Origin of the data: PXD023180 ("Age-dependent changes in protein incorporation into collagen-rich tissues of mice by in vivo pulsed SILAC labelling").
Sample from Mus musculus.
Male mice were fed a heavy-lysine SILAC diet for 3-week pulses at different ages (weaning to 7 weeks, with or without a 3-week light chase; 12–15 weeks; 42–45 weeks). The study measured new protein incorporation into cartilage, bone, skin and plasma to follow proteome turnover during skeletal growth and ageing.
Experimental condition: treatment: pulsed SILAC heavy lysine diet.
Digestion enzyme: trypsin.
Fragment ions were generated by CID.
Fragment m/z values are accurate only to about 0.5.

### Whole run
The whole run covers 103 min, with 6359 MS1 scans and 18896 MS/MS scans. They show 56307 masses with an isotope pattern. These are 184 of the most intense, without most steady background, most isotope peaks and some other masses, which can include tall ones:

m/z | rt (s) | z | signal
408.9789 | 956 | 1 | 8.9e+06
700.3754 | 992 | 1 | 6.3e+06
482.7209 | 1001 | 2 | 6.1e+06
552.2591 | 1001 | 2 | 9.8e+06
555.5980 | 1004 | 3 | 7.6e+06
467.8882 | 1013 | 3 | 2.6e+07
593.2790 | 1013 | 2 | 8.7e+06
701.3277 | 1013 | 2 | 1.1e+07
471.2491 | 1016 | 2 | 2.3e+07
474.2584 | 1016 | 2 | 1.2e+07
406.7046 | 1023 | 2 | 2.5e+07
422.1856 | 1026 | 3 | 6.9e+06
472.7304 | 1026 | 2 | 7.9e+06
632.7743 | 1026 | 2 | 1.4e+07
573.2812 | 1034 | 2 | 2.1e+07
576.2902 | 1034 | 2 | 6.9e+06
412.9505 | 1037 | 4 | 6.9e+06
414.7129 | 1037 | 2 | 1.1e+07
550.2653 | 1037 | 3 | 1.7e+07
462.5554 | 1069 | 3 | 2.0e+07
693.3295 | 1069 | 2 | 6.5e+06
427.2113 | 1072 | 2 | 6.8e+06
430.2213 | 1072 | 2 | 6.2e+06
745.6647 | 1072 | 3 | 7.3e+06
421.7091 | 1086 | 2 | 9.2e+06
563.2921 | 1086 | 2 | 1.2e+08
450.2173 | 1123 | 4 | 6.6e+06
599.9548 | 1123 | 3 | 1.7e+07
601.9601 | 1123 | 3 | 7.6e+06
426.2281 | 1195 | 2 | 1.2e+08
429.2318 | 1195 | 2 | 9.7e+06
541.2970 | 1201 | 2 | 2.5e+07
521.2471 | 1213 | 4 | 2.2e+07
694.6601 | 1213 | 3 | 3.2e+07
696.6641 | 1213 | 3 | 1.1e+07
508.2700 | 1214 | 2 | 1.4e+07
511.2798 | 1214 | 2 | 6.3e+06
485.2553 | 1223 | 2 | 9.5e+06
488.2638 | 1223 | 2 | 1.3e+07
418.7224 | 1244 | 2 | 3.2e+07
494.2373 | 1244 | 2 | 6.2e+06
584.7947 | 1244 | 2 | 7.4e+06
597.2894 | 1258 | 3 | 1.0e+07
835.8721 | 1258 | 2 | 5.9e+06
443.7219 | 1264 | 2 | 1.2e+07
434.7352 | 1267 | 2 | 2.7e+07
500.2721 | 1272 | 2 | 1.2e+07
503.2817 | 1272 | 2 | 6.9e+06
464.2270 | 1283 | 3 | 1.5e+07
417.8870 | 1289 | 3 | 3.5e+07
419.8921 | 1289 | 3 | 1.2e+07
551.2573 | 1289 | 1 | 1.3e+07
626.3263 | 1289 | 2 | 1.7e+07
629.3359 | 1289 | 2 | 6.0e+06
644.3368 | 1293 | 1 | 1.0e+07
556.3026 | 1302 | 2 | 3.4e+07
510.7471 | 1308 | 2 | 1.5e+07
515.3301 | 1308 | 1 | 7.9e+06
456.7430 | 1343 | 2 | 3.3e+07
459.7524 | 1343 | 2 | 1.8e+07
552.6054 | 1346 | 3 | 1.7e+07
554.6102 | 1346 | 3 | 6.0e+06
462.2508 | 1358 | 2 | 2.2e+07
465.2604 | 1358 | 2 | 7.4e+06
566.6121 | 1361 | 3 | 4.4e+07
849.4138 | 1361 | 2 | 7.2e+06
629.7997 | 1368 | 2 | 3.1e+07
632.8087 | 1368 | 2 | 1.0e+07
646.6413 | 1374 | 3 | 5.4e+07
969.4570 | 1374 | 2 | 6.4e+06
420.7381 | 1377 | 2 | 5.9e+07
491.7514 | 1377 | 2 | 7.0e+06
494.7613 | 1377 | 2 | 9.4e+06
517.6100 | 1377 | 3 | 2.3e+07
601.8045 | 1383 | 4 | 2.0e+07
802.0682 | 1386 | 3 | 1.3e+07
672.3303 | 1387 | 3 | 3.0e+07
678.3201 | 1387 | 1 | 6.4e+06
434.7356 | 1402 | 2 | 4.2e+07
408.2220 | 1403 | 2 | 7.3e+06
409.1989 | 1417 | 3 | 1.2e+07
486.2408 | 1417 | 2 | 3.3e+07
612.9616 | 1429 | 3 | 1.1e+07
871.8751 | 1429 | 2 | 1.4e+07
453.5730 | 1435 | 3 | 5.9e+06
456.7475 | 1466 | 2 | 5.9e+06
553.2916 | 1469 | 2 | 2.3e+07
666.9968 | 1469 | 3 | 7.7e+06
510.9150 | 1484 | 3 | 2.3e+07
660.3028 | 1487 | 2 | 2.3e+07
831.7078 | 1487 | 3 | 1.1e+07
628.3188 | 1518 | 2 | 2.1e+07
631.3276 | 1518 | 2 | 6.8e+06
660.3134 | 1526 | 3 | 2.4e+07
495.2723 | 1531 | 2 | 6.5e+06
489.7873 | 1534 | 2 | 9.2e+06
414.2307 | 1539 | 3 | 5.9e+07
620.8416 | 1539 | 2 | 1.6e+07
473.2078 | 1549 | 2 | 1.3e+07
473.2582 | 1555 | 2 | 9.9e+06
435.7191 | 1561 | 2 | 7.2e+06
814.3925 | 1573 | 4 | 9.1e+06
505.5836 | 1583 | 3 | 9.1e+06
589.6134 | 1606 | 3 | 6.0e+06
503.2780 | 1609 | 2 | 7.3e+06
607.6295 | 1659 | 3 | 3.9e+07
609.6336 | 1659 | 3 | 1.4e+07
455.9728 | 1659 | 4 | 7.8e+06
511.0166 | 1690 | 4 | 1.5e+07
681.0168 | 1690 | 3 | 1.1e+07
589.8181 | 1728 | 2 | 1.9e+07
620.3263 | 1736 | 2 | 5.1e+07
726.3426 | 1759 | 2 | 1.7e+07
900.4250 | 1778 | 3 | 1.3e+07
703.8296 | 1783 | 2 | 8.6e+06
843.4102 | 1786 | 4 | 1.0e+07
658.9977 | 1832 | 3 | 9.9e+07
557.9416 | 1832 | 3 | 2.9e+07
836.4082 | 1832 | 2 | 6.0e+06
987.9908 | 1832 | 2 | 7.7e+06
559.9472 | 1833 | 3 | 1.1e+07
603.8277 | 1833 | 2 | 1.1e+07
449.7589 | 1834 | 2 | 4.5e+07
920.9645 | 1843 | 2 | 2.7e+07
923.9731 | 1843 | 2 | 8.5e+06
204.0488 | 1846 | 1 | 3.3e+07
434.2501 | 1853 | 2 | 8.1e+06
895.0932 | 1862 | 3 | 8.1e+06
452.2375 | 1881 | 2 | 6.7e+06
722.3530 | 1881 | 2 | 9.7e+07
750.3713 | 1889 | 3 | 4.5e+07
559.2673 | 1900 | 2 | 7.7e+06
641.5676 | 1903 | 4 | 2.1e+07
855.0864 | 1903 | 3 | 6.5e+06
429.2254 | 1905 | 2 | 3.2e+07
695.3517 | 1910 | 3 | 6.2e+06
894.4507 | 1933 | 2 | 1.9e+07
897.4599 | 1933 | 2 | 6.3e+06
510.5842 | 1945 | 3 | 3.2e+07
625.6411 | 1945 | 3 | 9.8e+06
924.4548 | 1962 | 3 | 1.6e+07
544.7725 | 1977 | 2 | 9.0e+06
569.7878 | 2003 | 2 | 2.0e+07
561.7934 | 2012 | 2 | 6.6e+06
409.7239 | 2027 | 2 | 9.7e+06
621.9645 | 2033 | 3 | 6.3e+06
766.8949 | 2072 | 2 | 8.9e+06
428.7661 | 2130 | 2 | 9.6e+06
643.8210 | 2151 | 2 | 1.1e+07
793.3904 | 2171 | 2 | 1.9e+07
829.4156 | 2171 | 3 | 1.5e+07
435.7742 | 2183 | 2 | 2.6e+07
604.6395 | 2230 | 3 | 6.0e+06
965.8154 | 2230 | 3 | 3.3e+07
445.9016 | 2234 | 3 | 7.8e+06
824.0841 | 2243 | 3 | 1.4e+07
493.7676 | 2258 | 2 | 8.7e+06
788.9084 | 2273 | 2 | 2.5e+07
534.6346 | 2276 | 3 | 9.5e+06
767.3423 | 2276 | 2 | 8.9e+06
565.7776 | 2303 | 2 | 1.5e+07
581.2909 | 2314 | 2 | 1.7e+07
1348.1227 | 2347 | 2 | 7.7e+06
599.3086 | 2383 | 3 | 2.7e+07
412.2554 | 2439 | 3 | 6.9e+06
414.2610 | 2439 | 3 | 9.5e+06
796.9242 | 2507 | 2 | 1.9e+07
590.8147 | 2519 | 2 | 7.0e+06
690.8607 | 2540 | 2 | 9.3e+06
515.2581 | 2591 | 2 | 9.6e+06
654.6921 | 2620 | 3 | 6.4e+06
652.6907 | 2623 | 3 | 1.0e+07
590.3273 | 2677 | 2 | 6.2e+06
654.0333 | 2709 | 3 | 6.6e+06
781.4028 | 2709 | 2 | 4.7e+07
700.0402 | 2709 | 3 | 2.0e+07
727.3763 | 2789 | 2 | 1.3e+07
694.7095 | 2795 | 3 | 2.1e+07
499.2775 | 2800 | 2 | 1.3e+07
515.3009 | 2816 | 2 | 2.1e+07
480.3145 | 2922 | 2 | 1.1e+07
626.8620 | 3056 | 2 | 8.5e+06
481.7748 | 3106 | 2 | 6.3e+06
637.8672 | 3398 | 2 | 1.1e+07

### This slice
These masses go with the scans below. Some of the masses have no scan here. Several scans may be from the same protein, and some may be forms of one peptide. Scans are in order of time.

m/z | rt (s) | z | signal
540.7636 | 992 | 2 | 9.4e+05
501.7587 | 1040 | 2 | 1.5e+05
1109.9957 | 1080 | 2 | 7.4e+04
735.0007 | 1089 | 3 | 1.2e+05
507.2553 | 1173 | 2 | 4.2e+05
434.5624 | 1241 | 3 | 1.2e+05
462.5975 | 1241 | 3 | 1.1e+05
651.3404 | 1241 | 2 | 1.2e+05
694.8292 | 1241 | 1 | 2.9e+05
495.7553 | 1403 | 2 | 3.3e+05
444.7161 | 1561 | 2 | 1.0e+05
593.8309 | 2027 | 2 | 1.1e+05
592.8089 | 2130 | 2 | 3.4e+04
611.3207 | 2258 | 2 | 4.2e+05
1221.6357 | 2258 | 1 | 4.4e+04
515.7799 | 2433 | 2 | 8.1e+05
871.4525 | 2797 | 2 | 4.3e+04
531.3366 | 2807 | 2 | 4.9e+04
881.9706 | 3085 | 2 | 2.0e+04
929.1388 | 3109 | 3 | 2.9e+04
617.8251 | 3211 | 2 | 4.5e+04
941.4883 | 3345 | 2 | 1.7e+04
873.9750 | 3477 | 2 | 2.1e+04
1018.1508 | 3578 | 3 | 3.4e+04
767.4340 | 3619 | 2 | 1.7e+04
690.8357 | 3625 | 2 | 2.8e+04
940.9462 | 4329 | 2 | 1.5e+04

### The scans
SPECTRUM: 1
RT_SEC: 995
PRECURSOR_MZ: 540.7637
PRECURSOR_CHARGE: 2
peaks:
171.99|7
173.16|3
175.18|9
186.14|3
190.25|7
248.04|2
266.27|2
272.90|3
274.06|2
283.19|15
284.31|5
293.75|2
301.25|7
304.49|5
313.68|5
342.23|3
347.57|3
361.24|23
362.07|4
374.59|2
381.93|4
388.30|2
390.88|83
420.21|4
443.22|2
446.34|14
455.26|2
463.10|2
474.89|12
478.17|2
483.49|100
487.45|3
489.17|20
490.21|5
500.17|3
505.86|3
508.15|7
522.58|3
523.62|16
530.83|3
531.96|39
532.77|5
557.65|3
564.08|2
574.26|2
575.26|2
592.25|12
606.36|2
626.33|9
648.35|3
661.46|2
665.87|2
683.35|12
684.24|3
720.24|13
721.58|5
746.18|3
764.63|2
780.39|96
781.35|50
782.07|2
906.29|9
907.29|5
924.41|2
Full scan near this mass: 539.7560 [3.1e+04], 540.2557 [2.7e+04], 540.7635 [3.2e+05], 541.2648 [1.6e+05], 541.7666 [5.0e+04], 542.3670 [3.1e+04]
Labelled peaks: 175.18 [y_1], 361.24 [y_3], 489.17 [y_4], 626.33 [y_5], 683.35 [y_6], 780.39 [y_7], 390.88 [y_7 2+], 483.49 [y_9 2+], 301.25 [b_3], 455.26 [b_5], 592.25 [b_6], 720.24 [b_7], 906.29 [b_9], 283.19 [b_3-H2O], 574.26 [b_6-H2O], 531.96 [precursor-H2O 2+], 362.07 [y_3 iso1], 490.21 [y_4 iso1], 684.24 [y_6 iso1], 781.35 [y_7 iso1], 907.29 [b_9 iso1]
Peptide matches:
#1 DGQPGHKGER [0.99]

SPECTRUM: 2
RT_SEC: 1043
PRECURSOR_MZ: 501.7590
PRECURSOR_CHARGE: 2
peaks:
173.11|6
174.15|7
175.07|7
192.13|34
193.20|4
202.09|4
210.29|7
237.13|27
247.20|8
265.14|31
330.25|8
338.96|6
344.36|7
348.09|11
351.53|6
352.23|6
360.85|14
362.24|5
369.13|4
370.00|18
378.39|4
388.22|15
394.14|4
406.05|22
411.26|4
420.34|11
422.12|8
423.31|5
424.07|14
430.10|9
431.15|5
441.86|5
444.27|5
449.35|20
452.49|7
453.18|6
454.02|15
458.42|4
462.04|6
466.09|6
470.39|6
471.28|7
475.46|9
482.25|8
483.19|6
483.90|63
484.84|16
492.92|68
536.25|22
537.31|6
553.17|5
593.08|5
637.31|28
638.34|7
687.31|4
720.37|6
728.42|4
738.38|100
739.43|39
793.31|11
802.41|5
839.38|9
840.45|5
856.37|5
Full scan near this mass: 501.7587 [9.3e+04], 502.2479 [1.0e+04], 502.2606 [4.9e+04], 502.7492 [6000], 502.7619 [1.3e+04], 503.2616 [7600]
Labelled peaks: 362.24 [y_3], 449.35 [y_4], 637.31 [y_6], 738.38 [y_7], 370.00 [y_7 2+], 839.38 [y_8], 420.34 [y_8 2+], 265.14 [b_2], 728.42 [b_7], 856.37 [b_8], 720.37 [y_7-H2O], 360.85 [y_7-H2O 2+], 247.20 [b_2-H2O], 348.09 [b_3-H2O], 237.13 [a_2], 536.25 [y_5 or b_5-H2O], 492.92 [precursor-H2O 2+], 638.34 [y_6 iso1], 739.43 [y_7 iso1], 840.45 [y_8 iso1]
Peptide matches:
#1 YTTTSSSKK [0.99]

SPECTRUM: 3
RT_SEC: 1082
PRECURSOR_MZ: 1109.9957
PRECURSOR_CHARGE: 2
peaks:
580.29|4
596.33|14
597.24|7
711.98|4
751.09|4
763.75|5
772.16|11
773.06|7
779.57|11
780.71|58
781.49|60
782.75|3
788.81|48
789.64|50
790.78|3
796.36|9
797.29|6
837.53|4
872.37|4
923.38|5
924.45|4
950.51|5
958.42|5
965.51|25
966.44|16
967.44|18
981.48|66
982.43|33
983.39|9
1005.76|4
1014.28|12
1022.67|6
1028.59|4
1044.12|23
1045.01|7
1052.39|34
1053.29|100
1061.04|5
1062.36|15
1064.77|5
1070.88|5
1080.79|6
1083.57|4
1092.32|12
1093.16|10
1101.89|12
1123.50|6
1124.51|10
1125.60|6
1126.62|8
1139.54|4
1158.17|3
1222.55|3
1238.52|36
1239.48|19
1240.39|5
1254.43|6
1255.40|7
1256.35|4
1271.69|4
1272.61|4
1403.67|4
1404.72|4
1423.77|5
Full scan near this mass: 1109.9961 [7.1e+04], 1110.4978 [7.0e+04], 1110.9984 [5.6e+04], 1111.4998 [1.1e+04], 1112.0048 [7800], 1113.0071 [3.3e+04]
Labelled peaks: 796.36 [y_7], 981.48 [y_9], 788.81 [y_15 2+], 1052.39 [y_21 2+], 967.44 [b_11], 1123.50 [b_12], 1238.52 [b_13], 1423.77 [b_15], 1404.72 [y_13-H2O], 1101.89 [precursor-NH3 2+], 982.43 [y_9 iso1], 1239.48 [b_13 iso1]
Peptide matches:
#1 DGNPGSDGPP(+15.99)GRDGQP(+15.99)GHKGER [0.35]

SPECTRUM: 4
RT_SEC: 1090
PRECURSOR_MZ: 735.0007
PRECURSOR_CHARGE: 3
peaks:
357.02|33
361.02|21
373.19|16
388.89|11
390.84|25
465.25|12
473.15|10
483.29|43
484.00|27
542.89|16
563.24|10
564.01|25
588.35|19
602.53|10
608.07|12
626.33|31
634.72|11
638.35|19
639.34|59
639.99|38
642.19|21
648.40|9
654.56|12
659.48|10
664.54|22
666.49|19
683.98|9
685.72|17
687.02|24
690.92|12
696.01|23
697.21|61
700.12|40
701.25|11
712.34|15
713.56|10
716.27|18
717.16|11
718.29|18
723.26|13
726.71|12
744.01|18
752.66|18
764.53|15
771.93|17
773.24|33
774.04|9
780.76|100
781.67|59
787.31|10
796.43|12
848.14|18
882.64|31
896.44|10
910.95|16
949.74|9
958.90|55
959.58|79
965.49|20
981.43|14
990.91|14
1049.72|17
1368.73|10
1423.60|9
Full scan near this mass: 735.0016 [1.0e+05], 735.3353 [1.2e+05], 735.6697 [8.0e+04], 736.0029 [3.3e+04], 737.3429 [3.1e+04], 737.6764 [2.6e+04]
Labelled peaks: no ion series assigned
Peptide matches: unassigned

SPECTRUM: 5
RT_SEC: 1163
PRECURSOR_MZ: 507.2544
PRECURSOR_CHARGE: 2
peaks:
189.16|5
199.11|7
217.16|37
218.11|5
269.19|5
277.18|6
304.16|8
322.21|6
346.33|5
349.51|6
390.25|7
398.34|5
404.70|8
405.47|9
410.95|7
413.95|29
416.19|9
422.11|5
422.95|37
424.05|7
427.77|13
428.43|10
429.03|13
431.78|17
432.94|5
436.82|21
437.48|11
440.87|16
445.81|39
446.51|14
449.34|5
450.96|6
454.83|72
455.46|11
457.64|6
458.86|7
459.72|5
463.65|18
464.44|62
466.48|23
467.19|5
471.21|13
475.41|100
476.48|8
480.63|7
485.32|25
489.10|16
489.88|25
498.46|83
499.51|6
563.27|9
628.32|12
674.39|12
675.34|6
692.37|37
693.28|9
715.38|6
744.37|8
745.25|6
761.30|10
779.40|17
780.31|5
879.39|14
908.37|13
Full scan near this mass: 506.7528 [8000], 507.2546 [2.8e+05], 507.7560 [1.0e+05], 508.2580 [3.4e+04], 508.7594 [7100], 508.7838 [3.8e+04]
Labelled peaks: 322.21 [y_3], 879.39 [y_7], 269.19 [b_2], 416.19 [b_3], 563.27 [b_4], 692.37 [b_5], 779.40 [b_6], 908.37 [b_7], 454.83 [b_7 2+], 304.16 [y_3-H2O], 398.34 [b_3-H2O], 674.39 [b_5-H2O], 761.30 [b_6-H2O], 498.46 [precursor-H2O 2+], 693.28 [b_5 iso1], 780.31 [b_6 iso1]
Peptide matches:
#1 K(+6.02)K(+6.02)M(+15.99)FESES [0.99]

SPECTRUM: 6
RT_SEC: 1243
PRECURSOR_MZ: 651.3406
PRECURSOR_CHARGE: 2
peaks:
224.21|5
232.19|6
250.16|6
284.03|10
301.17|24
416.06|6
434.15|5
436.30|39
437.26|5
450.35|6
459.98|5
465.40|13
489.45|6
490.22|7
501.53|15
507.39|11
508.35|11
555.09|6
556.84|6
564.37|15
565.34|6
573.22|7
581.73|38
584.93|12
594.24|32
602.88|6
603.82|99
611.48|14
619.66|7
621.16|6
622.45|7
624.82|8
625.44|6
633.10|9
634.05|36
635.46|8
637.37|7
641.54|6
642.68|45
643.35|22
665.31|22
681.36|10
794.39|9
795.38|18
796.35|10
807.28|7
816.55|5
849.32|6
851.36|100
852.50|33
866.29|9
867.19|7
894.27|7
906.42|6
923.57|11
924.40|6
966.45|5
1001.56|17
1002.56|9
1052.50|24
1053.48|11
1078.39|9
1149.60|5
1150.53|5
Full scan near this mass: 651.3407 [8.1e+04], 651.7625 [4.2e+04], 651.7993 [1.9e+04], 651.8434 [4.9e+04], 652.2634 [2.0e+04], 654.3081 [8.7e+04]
Labelled peaks: 224.21 [y_2], 465.40 [y_4], 594.24 [y_5], 681.36 [y_6], 795.38 [y_7], 923.57 [y_8], 1052.50 [y_9], 250.16 [b_2], 507.39 [b_4], 621.16 [b_5], 1078.39 [b_9], 1149.60 [b_10], 906.42 [y_8-NH3], 584.93 [y_10-H2O 2+], 232.19 [b_2-H2O], 490.22 [b_4-NH3], 642.68 [precursor-H2O 2+], 796.35 [y_7 iso1], 924.40 [y_8 iso1], 1053.48 [y_9 iso1]
Peptide matches:
#1 DK(+6.02)EQNSELQAK(+6.02) [0.99]

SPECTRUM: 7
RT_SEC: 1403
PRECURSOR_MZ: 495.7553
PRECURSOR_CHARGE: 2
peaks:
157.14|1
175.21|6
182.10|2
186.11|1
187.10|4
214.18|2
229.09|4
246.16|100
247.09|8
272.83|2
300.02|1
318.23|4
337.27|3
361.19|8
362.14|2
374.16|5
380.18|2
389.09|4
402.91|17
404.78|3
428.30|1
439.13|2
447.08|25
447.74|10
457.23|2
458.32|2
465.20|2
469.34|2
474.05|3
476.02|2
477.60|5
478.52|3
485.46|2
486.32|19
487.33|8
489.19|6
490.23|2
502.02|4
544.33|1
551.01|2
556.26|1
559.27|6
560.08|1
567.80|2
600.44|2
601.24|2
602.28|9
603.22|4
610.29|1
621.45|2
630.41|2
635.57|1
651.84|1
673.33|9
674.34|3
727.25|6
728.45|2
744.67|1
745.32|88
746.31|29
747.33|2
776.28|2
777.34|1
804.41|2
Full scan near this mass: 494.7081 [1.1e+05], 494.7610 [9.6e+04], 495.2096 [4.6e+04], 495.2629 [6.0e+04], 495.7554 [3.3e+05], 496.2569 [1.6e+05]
Labelled peaks: 175.21 [y_1], 246.16 [y_2], 361.19 [y_3], 489.19 [y_4], 602.28 [y_5], 673.33 [y_6], 337.27 [y_6 2+], 402.91 [y_7 2+], 187.10 [b_2], 318.23 [b_3], 389.09 [b_4], 502.02 [b_5], 630.41 [b_6], 745.32 [b_7], 229.09 [y_2-NH3], 727.25 [b_7-H2O], 362.14 [y_3 iso1], 490.23 [y_4 iso1], 603.22 [y_5 iso1], 674.34 [y_6 iso1], 746.31 [b_7 iso1]
Peptide matches:
#1 GEMALKDAR [0.99]

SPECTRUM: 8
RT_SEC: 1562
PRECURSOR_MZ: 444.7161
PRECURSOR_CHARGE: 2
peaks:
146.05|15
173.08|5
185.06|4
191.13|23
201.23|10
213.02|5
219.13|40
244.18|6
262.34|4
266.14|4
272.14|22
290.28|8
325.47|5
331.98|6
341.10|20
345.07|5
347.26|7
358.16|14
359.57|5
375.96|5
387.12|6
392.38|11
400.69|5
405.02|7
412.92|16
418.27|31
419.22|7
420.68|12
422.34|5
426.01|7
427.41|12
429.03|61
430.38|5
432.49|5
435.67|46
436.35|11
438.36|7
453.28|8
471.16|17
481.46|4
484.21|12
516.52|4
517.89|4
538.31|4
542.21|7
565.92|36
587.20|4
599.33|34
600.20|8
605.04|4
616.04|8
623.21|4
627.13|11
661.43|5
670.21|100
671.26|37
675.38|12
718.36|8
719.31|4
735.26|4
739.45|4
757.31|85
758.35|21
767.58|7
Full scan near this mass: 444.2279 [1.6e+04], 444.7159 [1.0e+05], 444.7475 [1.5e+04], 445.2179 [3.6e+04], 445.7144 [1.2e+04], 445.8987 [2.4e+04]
Labelled peaks: 266.14 [y_2], 484.21 [y_4], 599.33 [y_5], 670.21 [y_6], 757.31 [y_7], 219.13 [b_2], 405.02 [b_4], 623.21 [b_6], 272.14 [b_3-H2O], 387.12 [b_4-H2O], 718.36 [b_7-H2O], 191.13 [a_2], 435.67 [precursor-H2O 2+], 600.20 [y_5 iso1], 671.26 [y_6 iso1], 719.31 [b_7-H2O iso1], 758.35 [y_7 iso1]
Peptide matches:
#1 MSADAM(+15.99)LK(+6.02) [0.99]

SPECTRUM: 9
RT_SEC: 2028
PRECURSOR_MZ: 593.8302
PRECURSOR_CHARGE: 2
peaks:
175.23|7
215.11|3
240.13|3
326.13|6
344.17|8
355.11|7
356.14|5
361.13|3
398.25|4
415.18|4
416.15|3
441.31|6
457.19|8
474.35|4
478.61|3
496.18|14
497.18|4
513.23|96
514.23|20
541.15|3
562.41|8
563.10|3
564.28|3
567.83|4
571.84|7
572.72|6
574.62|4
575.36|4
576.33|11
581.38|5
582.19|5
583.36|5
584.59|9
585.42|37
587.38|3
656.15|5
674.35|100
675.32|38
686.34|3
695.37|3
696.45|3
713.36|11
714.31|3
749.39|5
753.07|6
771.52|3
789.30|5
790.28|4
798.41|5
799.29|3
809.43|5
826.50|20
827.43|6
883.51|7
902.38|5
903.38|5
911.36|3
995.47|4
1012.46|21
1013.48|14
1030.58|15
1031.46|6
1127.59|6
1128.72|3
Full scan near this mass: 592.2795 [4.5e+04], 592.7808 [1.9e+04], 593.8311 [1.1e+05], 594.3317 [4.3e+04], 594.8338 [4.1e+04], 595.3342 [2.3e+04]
Labelled peaks: 175.23 [y_1], 361.13 [y_3], 474.35 [y_4], 587.38 [y_5], 674.35 [y_6], 1030.58 [y_9], 398.25 [b_3], 513.23 [b_4], 713.36 [b_6], 826.50 [b_7], 883.51 [b_8], 1012.46 [b_9], 344.17 [y_3-NH3], 457.19 [y_4-NH3], 496.18 [b_4-NH3], 583.36 [b_5-NH3], 695.37 [b_6-H2O], 696.45 [b_6-NH3], 809.43 [b_7-NH3], 995.47 [b_9-NH3], 584.59 [precursor-H2O 2+], 497.18 [b_4-NH3 iso1], 514.23 [b_4 iso1], 675.32 [y_6 iso1], 714.31 [b_6 iso1], 827.43 [b_7 iso1], 1031.46 [y_9 iso1]
Peptide matches:
#1 RQLDSIIGER [0.99]

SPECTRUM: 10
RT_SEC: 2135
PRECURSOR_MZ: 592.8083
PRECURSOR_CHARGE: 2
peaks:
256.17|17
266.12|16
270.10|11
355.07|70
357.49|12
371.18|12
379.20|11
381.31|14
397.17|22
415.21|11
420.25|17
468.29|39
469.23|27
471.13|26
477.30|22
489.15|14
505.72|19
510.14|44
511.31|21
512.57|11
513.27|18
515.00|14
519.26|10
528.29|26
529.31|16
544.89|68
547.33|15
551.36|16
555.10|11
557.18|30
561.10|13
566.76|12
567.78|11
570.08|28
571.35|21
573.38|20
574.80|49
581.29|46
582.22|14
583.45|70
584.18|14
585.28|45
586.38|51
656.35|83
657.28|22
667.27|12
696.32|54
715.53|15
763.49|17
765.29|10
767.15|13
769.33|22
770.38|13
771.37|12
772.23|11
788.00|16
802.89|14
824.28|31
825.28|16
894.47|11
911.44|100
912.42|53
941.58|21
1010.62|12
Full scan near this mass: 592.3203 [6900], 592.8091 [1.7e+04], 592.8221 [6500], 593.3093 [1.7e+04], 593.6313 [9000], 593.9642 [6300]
Labelled peaks: 266.12 [y_2], 381.31 [y_3], 468.29 [y_4], 696.32 [y_6], 824.28 [y_7], 911.44 [y_8], 1010.62 [y_9], 505.72 [y_9 2+], 489.15 [b_5], 256.17 [b_3-H2O], 471.13 [b_5-H2O], 583.45 [precursor-H2O 2+], 825.28 [y_7 iso1], 912.42 [y_8 iso1]
Peptide matches:
#1 SSVSQVESDLK(+6.02) [0.99]

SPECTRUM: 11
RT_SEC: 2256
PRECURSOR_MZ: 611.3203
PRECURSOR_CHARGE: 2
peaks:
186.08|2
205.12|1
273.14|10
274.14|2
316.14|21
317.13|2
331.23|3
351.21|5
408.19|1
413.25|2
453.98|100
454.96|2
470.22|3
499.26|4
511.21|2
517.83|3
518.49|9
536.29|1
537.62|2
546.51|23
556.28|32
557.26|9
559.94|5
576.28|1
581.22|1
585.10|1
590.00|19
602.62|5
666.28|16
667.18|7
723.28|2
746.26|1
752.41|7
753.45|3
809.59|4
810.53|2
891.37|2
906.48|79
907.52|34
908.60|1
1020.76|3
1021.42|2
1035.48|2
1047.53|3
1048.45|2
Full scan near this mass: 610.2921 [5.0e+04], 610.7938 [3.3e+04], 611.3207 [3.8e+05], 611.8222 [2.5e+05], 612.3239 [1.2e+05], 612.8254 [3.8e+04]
Labelled peaks: 331.23 [y_3], 499.26 [y_5], 556.28 [y_6], 752.41 [y_8], 809.59 [y_9], 906.48 [y_10], 453.98 [y_10 2+], 517.83 [y_11 2+], 546.51 [y_12 2+], 316.14 [b_3], 470.22 [b_5], 666.28 [b_7], 1047.53 [b_12], 557.26 [y_6 iso1], 667.18 [b_7 iso1], 753.45 [y_8 iso1], 810.53 [y_9 iso1], 907.52 [y_10 iso1], 1048.45 [b_12 iso1]
Peptide matches:
#1 (+43.01)-SGQPGPVGPAGVR [0.85]

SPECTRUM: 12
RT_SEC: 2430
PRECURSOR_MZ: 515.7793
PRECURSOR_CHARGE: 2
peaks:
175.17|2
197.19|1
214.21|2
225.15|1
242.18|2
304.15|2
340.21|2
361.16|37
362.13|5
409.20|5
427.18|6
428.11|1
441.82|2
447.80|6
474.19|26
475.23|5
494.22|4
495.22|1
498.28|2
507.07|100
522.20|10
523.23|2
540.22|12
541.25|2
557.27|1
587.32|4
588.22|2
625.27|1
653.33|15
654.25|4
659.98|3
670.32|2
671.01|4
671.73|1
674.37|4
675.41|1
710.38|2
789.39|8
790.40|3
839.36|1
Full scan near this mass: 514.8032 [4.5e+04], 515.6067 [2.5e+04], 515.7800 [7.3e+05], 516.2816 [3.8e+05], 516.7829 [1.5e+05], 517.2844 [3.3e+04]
Labelled peaks: 304.15 [y_2], 361.16 [y_3], 474.19 [y_4], 587.32 [y_5], 674.37 [y_6], 789.39 [y_7], 242.18 [b_2], 557.27 [b_5], 670.32 [b_6], 225.15 [b_2-NH3], 340.21 [b_3-NH3], 427.18 [b_4-NH3], 540.22 [b_5-NH3], 653.33 [b_6-NH3], 507.07 [precursor-H2O 2+], 362.13 [y_3 iso1], 428.11 [b_4-NH3 iso1], 475.23 [y_4 iso1], 541.25 [b_5-NH3 iso1], 588.22 [y_5 iso1], 654.25 [b_6-NH3 iso1], 675.41 [y_6 iso1], 790.40 [y_7 iso1]
Peptide matches:
#1 QLDSIIGER [0.50]
#2 QLDSLLGER [0.50]

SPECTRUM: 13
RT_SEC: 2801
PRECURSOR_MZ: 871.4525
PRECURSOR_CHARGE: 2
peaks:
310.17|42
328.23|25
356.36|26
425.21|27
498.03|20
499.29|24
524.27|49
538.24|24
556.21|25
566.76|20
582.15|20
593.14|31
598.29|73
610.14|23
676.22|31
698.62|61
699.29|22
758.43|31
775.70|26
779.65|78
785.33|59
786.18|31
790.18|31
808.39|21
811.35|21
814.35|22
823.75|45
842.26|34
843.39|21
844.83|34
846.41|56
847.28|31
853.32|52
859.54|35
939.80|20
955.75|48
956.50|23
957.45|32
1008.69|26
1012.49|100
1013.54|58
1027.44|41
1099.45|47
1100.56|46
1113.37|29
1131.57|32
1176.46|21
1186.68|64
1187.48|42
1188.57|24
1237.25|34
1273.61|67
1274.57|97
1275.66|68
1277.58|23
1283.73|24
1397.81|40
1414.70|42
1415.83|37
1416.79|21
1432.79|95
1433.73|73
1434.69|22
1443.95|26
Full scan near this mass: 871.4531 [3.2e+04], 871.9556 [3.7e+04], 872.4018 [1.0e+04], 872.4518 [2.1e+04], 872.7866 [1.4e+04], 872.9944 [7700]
Labelled peaks: 310.17 [y_2], 524.27 [y_4], 785.33 [y_7], 955.75 [y_9], 1012.49 [y_10], 1099.45 [y_11], 1186.68 [y_12], 1273.61 [y_13], 1443.95 [y_15], 779.65 [y_17 2+], 356.36 [b_5], 556.21 [b_7], 957.45 [b_12], 1131.57 [b_14], 1432.79 [b_17], 538.24 [b_7-H2O], 1414.70 [b_17-H2O], 328.23 [a_5], 786.18 [y_7 iso1], 1013.54 [y_10 iso1], 1187.48 [y_12 iso1], 1415.83 [b_17-H2O iso1], 1433.73 [b_17 iso1]
Peptide matches:
#1 AIGGGLSSSGGLSSSTIKY [0.99]

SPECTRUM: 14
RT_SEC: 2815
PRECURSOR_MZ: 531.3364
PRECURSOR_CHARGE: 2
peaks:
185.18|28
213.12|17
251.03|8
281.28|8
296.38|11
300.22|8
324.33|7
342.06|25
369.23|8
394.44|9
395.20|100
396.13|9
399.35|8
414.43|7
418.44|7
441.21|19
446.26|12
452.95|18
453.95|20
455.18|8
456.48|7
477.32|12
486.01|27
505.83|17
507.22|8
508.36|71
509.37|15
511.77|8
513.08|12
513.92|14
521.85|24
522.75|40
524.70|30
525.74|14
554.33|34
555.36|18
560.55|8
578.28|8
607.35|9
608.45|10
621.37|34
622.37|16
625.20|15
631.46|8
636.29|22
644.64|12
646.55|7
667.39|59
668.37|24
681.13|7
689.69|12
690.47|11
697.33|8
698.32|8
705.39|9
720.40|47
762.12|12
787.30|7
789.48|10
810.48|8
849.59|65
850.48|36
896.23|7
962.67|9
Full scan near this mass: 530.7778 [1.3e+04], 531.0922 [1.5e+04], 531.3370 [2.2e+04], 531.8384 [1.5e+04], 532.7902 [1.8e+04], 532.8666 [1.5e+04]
Labelled peaks: 281.28 [y_2], 395.20 [y_3], 508.36 [y_4], 621.37 [y_5], 720.40 [y_6], 849.59 [y_7], 962.67 [y_8], 213.12 [b_2], 342.06 [b_3], 441.21 [b_4], 554.33 [b_5], 667.39 [b_6], 185.18 [a_2], 396.13 [y_3 iso1], 509.37 [y_4 iso1], 622.37 [y_5 iso1], 668.37 [b_6 iso1], 850.48 [y_7 iso1]
Peptide matches:
#1 VLEVLLNQK(+6.02) [0.99]

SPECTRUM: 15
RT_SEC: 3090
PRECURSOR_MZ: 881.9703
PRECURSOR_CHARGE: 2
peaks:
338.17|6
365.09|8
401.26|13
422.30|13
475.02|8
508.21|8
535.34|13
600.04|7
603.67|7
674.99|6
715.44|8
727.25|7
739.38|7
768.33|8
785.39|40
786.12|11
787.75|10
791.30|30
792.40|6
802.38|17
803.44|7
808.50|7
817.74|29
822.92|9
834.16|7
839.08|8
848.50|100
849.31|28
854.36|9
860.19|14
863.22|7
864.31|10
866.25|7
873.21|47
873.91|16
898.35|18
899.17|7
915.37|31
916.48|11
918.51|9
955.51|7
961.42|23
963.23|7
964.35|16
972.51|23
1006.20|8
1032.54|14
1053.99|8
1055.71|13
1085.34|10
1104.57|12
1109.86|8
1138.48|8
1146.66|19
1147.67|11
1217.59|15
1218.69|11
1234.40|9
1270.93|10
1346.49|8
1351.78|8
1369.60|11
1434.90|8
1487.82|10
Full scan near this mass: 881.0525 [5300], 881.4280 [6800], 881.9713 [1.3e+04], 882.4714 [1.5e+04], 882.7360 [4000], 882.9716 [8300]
Labelled peaks: 508.21 [y_4], 791.30 [y_6], 848.50 [y_7], 961.42 [y_8], 1032.54 [y_9], 1146.66 [y_10], 1217.59 [y_11], 1487.82 [y_14], 802.38 [b_8], 915.37 [b_9], 972.51 [b_10], 401.26 [b_4-NH3], 600.04 [b_6-NH3], 785.39 [b_8-NH3], 898.35 [b_9-NH3], 955.51 [b_10-NH3], 1351.78 [b_13-NH3], 873.21 [precursor-H2O 2+], 792.40 [y_6 iso1], 803.44 [b_8 iso1], 849.31 [y_7 iso1], 899.17 [b_9-NH3 iso1], 916.48 [b_9 iso1], 1147.67 [y_10 iso1], 1218.69 [y_11 iso1]
Peptide matches:
#1 QFAAQANAIGPWIQNK(+6.02) [0.99]

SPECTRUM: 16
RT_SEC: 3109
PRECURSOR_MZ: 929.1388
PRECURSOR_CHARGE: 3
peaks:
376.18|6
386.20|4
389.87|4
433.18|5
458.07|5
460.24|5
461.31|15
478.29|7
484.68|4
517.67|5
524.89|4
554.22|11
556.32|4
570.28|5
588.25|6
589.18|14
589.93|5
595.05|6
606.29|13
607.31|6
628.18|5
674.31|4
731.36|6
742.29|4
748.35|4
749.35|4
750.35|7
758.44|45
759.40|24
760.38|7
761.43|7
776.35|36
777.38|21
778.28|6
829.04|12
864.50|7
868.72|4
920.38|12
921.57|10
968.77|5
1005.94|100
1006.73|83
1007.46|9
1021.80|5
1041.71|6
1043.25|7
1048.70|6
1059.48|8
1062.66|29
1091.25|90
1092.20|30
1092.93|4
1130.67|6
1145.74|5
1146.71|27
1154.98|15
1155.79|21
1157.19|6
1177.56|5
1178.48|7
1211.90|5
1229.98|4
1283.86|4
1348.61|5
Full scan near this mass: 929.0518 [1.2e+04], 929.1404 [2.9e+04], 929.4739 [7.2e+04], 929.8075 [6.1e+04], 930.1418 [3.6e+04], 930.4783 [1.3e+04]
Labelled peaks: no ion series assigned
Peptide matches: not identified

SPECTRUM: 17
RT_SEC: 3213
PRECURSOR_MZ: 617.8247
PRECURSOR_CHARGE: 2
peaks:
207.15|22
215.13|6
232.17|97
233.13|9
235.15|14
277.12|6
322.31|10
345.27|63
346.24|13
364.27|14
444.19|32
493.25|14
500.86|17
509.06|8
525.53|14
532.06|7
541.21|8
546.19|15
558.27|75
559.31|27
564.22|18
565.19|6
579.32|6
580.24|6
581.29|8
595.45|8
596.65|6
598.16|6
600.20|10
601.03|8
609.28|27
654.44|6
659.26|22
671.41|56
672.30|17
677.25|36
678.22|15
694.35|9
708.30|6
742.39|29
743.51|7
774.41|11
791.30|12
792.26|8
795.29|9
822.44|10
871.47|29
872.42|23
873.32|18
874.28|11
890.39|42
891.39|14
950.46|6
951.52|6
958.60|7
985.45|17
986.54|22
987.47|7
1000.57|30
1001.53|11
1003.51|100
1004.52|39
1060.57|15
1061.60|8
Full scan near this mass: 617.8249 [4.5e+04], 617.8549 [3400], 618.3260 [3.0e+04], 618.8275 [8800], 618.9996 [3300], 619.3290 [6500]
Labelled peaks: 232.17 [y_2], 345.27 [y_3], 444.19 [y_4], 558.27 [y_5], 671.41 [y_6], 742.39 [y_7], 871.47 [y_8], 1000.57 [y_9], 500.86 [y_9 2+], 235.15 [b_2], 364.27 [b_3], 493.25 [b_4], 564.22 [b_5], 677.25 [b_6], 791.30 [b_7], 890.39 [b_8], 1003.51 [b_9], 1060.57 [b_10], 215.13 [y_2-NH3], 654.44 [y_6-NH3], 546.19 [b_5-H2O], 659.26 [b_6-H2O], 774.41 [b_7-NH3], 985.45 [b_9-H2O], 986.54 [b_9-NH3], 207.15 [a_2], 559.31 [y_5 iso1], 565.19 [b_5 iso1], 672.30 [y_6 iso1], 678.22 [b_6 iso1], 743.51 [y_7 iso1], 891.39 [b_8 iso1], 987.47 [b_9-NH3 iso1], 1001.53 [y_9 iso1], 1004.52 [b_9 iso1], 1061.60 [b_10 iso1]
Peptide matches:
#1 SFEEALNVIGR [0.99]

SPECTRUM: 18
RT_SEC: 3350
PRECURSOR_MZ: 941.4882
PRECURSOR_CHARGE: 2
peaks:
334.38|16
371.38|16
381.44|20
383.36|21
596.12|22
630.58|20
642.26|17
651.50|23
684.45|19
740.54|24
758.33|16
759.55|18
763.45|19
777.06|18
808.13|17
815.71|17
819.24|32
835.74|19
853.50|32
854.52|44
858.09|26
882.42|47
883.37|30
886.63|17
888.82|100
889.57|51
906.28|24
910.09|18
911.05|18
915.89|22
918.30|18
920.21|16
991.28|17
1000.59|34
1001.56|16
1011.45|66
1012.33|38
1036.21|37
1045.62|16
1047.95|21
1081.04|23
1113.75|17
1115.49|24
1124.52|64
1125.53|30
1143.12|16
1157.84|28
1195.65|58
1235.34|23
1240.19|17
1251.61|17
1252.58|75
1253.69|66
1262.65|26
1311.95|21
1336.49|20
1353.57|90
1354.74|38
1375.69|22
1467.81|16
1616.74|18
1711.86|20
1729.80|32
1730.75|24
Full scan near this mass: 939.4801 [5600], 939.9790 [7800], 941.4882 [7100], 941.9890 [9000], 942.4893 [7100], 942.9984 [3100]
Labelled peaks: 882.42 [y_7], 1011.45 [y_8], 1124.52 [y_9], 1195.65 [y_10], 1252.58 [y_11], 1353.57 [y_12], 854.52 [y_15 2+], 758.33 [b_8], 1000.59 [b_10], 1115.49 [b_11], 1616.74 [b_15], 1729.80 [b_16], 853.50 [b_9-H2O], 1711.86 [b_16-H2O], 883.37 [y_7 iso1], 1001.56 [b_10 iso1], 1012.33 [y_8 iso1], 1125.53 [y_9 iso1], 1253.69 [y_11 iso1], 1354.74 [y_12 iso1], 1730.75 [b_16 iso1]
Peptide matches:
#1 SSIQITGALEDQMNQLK(+6.02) [0.99]

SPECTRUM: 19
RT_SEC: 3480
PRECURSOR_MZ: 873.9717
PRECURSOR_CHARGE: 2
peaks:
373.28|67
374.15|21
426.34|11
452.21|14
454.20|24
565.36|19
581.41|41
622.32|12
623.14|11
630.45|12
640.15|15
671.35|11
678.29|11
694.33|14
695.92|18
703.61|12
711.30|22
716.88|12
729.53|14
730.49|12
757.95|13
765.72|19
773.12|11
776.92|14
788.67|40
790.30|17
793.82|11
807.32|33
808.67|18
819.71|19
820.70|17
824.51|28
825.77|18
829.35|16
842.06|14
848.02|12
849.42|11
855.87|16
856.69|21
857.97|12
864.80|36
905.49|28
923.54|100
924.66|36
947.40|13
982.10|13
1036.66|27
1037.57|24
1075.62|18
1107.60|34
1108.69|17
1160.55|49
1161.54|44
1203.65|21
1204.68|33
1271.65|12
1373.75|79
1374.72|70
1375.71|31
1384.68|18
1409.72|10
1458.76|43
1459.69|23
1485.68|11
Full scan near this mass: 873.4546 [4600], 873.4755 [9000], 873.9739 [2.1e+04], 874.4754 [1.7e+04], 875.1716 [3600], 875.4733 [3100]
Labelled peaks: 452.21 [y_4], 565.36 [y_5], 923.54 [y_9], 1036.66 [y_10], 1107.60 [y_11], 1384.68 [y_13], 1485.68 [y_14], 640.15 [b_5], 711.30 [b_6], 824.51 [b_7], 905.49 [y_9-H2O], 622.32 [b_5-H2O], 694.33 [b_6-NH3], 807.32 [b_7-NH3], 864.80 [precursor-H2O 2+], 924.66 [y_9 iso1], 1108.69 [y_11 iso1]
Peptide matches:
#1 NFTNYALGTTVILGEK(+6.02) [0.99]

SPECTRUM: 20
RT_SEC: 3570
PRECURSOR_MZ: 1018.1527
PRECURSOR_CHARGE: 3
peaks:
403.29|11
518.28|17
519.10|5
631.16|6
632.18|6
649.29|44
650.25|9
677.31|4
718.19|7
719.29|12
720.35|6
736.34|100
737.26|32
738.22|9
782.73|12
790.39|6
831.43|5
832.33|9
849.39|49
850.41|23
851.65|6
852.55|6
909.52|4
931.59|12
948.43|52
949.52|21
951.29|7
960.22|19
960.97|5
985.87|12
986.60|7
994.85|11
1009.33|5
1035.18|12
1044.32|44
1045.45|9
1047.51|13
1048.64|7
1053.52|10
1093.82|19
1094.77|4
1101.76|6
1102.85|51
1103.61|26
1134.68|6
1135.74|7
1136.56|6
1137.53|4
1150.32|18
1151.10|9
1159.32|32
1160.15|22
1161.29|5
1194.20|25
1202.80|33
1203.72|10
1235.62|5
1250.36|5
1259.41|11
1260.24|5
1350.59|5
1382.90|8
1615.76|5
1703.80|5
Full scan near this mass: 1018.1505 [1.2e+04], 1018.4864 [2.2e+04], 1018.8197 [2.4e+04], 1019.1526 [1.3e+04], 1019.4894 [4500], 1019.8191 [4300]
Labelled peaks: 403.29 [y_3], 518.28 [y_4], 649.29 [y_5], 736.34 [y_6], 849.39 [y_7], 948.43 [y_8], 1047.51 [y_9], 1134.68 [y_10], 1235.62 [y_11], 1350.59 [y_12], 677.31 [b_6], 790.39 [b_7], 1136.56 [b_10], 1615.76 [b_14], 909.52 [b_16 2+], 960.22 [b_17 2+], 1102.85 [b_20 2+], 1159.32 [b_21 2+], 1202.80 [b_22 2+], 1382.90 [b_25 2+], 831.43 [y_7-H2O], 832.33 [y_7-NH3], 1093.82 [b_20-H2O 2+], 1150.32 [b_21-H2O 2+], 719.29 [y_6-NH3 or y_13 2+], 519.10 [y_4 iso1], 650.25 [y_5 iso1], 737.26 [y_6 iso1], 850.41 [y_7 iso1], 949.52 [y_8 iso1], 1048.64 [y_9 iso1], 1137.53 [b_10 iso1]
Peptide matches:
#1 ALYEAELSQMQTHISDTSVVLSMDNNR [0.98]

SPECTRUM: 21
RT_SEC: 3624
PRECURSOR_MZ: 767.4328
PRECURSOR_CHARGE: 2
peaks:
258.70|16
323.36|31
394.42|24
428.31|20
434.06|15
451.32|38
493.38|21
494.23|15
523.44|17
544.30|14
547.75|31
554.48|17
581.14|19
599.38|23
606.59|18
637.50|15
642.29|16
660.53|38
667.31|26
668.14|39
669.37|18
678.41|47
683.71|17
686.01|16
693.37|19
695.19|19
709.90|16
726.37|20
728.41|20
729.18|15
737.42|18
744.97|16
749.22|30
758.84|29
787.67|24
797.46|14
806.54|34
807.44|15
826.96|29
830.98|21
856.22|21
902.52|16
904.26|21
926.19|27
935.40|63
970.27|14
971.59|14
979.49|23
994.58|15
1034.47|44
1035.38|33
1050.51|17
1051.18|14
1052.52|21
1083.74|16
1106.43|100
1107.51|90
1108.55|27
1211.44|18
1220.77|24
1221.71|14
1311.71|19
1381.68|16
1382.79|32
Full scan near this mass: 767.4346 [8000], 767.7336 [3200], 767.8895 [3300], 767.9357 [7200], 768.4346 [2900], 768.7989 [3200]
Labelled peaks: 323.36 [y_3], 451.32 [y_4], 678.41 [y_6], 806.54 [y_7], 935.40 [y_8], 1034.47 [y_9], 1220.77 [y_11], 667.31 [y_12 2+], 599.38 [b_6], 728.41 [b_7], 1083.74 [b_10], 1381.68 [b_13], 660.53 [y_6-H2O], 807.44 [y_7 iso1], 1035.38 [y_9 iso1], 1221.71 [y_11 iso1]
Peptide matches:
#1 SLLGEVEQNLQVAK(+6.02) [0.99]

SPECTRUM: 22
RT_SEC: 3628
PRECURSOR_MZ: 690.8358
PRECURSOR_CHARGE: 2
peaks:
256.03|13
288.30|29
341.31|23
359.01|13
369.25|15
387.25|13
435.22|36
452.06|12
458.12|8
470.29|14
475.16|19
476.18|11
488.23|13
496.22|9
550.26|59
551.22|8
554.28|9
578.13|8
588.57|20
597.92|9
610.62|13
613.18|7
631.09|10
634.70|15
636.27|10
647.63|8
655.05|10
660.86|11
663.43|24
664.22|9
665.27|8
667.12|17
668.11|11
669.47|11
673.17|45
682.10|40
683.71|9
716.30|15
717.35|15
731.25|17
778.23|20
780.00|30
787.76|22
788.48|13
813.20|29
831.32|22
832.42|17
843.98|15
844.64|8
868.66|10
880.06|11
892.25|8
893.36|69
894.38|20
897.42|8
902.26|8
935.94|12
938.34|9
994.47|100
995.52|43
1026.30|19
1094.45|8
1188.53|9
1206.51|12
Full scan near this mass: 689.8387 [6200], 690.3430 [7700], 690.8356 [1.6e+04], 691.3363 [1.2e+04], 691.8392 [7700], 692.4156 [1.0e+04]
Labelled peaks: 288.30 [y_2], 435.22 [y_3], 550.26 [y_4], 663.43 [y_5], 778.23 [y_6], 893.36 [y_7], 994.47 [y_8], 554.28 [y_9 2+], 597.92 [y_10 2+], 387.25 [b_4], 488.23 [b_5], 831.32 [b_8], 1206.51 [b_11], 256.03 [b_3-H2O], 470.29 [b_5-H2O], 1188.53 [b_11-H2O], 682.10 [precursor-H2O 2+], 551.22 [y_4 iso1], 894.38 [y_7 iso1], 995.52 [y_8 iso1]
Peptide matches:
#1 ADSLTDDIN(+0.98)FLR [0.99]

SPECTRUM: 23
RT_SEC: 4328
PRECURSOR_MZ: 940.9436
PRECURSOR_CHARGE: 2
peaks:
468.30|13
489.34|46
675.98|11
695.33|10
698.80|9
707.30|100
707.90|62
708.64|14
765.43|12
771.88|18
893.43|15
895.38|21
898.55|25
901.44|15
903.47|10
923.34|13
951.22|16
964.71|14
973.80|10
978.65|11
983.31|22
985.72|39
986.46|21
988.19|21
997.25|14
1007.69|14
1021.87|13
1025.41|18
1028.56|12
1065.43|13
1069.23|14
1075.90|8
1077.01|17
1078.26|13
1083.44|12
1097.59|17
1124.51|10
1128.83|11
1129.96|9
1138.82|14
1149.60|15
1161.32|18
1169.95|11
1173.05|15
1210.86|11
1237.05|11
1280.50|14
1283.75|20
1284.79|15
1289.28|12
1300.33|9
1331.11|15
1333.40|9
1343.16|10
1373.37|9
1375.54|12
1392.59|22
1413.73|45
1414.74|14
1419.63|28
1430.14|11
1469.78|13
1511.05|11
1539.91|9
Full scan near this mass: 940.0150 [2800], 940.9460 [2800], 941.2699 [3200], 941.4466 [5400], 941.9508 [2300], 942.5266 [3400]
Labelled peaks: 489.34 [y_4], 765.43 [y_6], 893.43 [y_7], 1413.73 [y_11], 707.30 [y_11 2+], 771.88 [y_12 2+], 468.30 [b_4], 988.19 [b_8], 1392.59 [b_11], 695.33 [b_6-NH3], 1375.54 [b_11-NH3], 1414.74 [y_11 iso1]
Peptide matches:
#1 (-17.03)-QNLEPM(+15.99)FEQYISNLR [0.90]

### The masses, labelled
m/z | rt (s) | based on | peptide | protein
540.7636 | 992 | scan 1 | DGQPGHKGER | Col1a2
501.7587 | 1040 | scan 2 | YTTTSSSKK | Krt6a (or a close relative)
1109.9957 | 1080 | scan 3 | DGNPGSDGPP(+15.99)GRDGQP(+15.99)GHKGER (only a guess) | Col1a2, if the peptide is right
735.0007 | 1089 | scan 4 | not assigned | -
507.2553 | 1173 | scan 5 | K(+6.02)K(+6.02)M(+15.99)FESES | Tnni2
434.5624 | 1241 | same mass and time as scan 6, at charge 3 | DK(+6.02)EQNSELQAK(+6.02) | Ppl
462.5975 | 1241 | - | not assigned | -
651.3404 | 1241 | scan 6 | DK(+6.02)EQNSELQAK(+6.02) | Ppl
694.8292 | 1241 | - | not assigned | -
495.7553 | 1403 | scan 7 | GEMALKDAR | Krt6a (or a close relative)
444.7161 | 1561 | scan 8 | MSADAM(+15.99)LK(+6.02) | Tnni2
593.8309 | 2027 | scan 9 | RQLDSIIGER | Krt6a (or a close relative)
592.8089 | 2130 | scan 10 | SSVSQVESDLK(+6.02) | Ckap4
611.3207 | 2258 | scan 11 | (+43.01)-SGQPGPVGPAGVR | Col1a2
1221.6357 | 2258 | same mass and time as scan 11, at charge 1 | (+43.01)-SGQPGPVGPAGVR | Col1a2
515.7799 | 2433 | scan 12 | QLDSIIGER (I or L uncertain) | Krt6a (or a close relative)
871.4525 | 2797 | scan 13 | AIGGGLSSSGGLSSSTIKY | Krt6a (or a close relative)
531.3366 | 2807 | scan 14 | VLEVLLNQK(+6.02) | Susd2
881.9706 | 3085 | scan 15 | QFAAQANAIGPWIQNK(+6.02) | Actn2
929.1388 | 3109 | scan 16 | not assigned | -
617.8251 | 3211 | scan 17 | SFEEALNVIGR | S100a7l2
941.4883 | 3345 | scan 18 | SSIQITGALEDQMNQLK(+6.02) | Actn2
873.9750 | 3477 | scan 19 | NFTNYALGTTVILGEK(+6.02) | S100a7l2
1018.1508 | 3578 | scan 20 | ALYEAELSQMQTHISDTSVVLSMDNNR | Krt6a (or a close relative)
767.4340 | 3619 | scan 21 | SLLGEVEQNLQVAK(+6.02) | a variant or close relative of Ppl
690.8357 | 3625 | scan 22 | ADSLTDDIN(+0.98)FLR | Krt6a (or a close relative)
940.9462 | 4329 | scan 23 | (-17.03)-QNLEPM(+15.99)FEQYISNLR | Krt6a (or a close relative)

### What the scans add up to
- Scans 1 and 11: 2 peptides of Collagen alpha-2(I) chain (Col1a2, Q01149). These scans cover residues 945-954 and 1074-1086 of its 1372 residues. Scan 3 may belong here too.
- Scans 2, 7, 9, 12, 13, 20, 22 and 23: 8 peptides of Keratin, type II cytoskeletal 6A (Krt6a, P50446). These scans cover residues 197-221, 277-315, 405-413 and 523-549 of its 553 residues. 5 of the peptides could also come from a close relative.
- Scans 5 and 8: 2 peptides of Troponin I, fast skeletal muscle (Tnni2, P13412). These scans cover residues 117-124 and 175-182 of its 182 residues.
- Scans 6 and 21: 2 peptides of Periplakin (Ppl, Q9R269) or of its close relatives.
- Scans 15 and 18: 2 peptides of Alpha-actinin-2 (Actn2, Q9JI91). These scans cover residues 641-656 and 663-679 of its 894 residues.
- Scans 17 and 19: 2 peptides of S100 calcium binding protein A7 like 2 (S100a7l2, G3UWB8). These scans cover residues 18-33 and 66-76 of its 92 residues.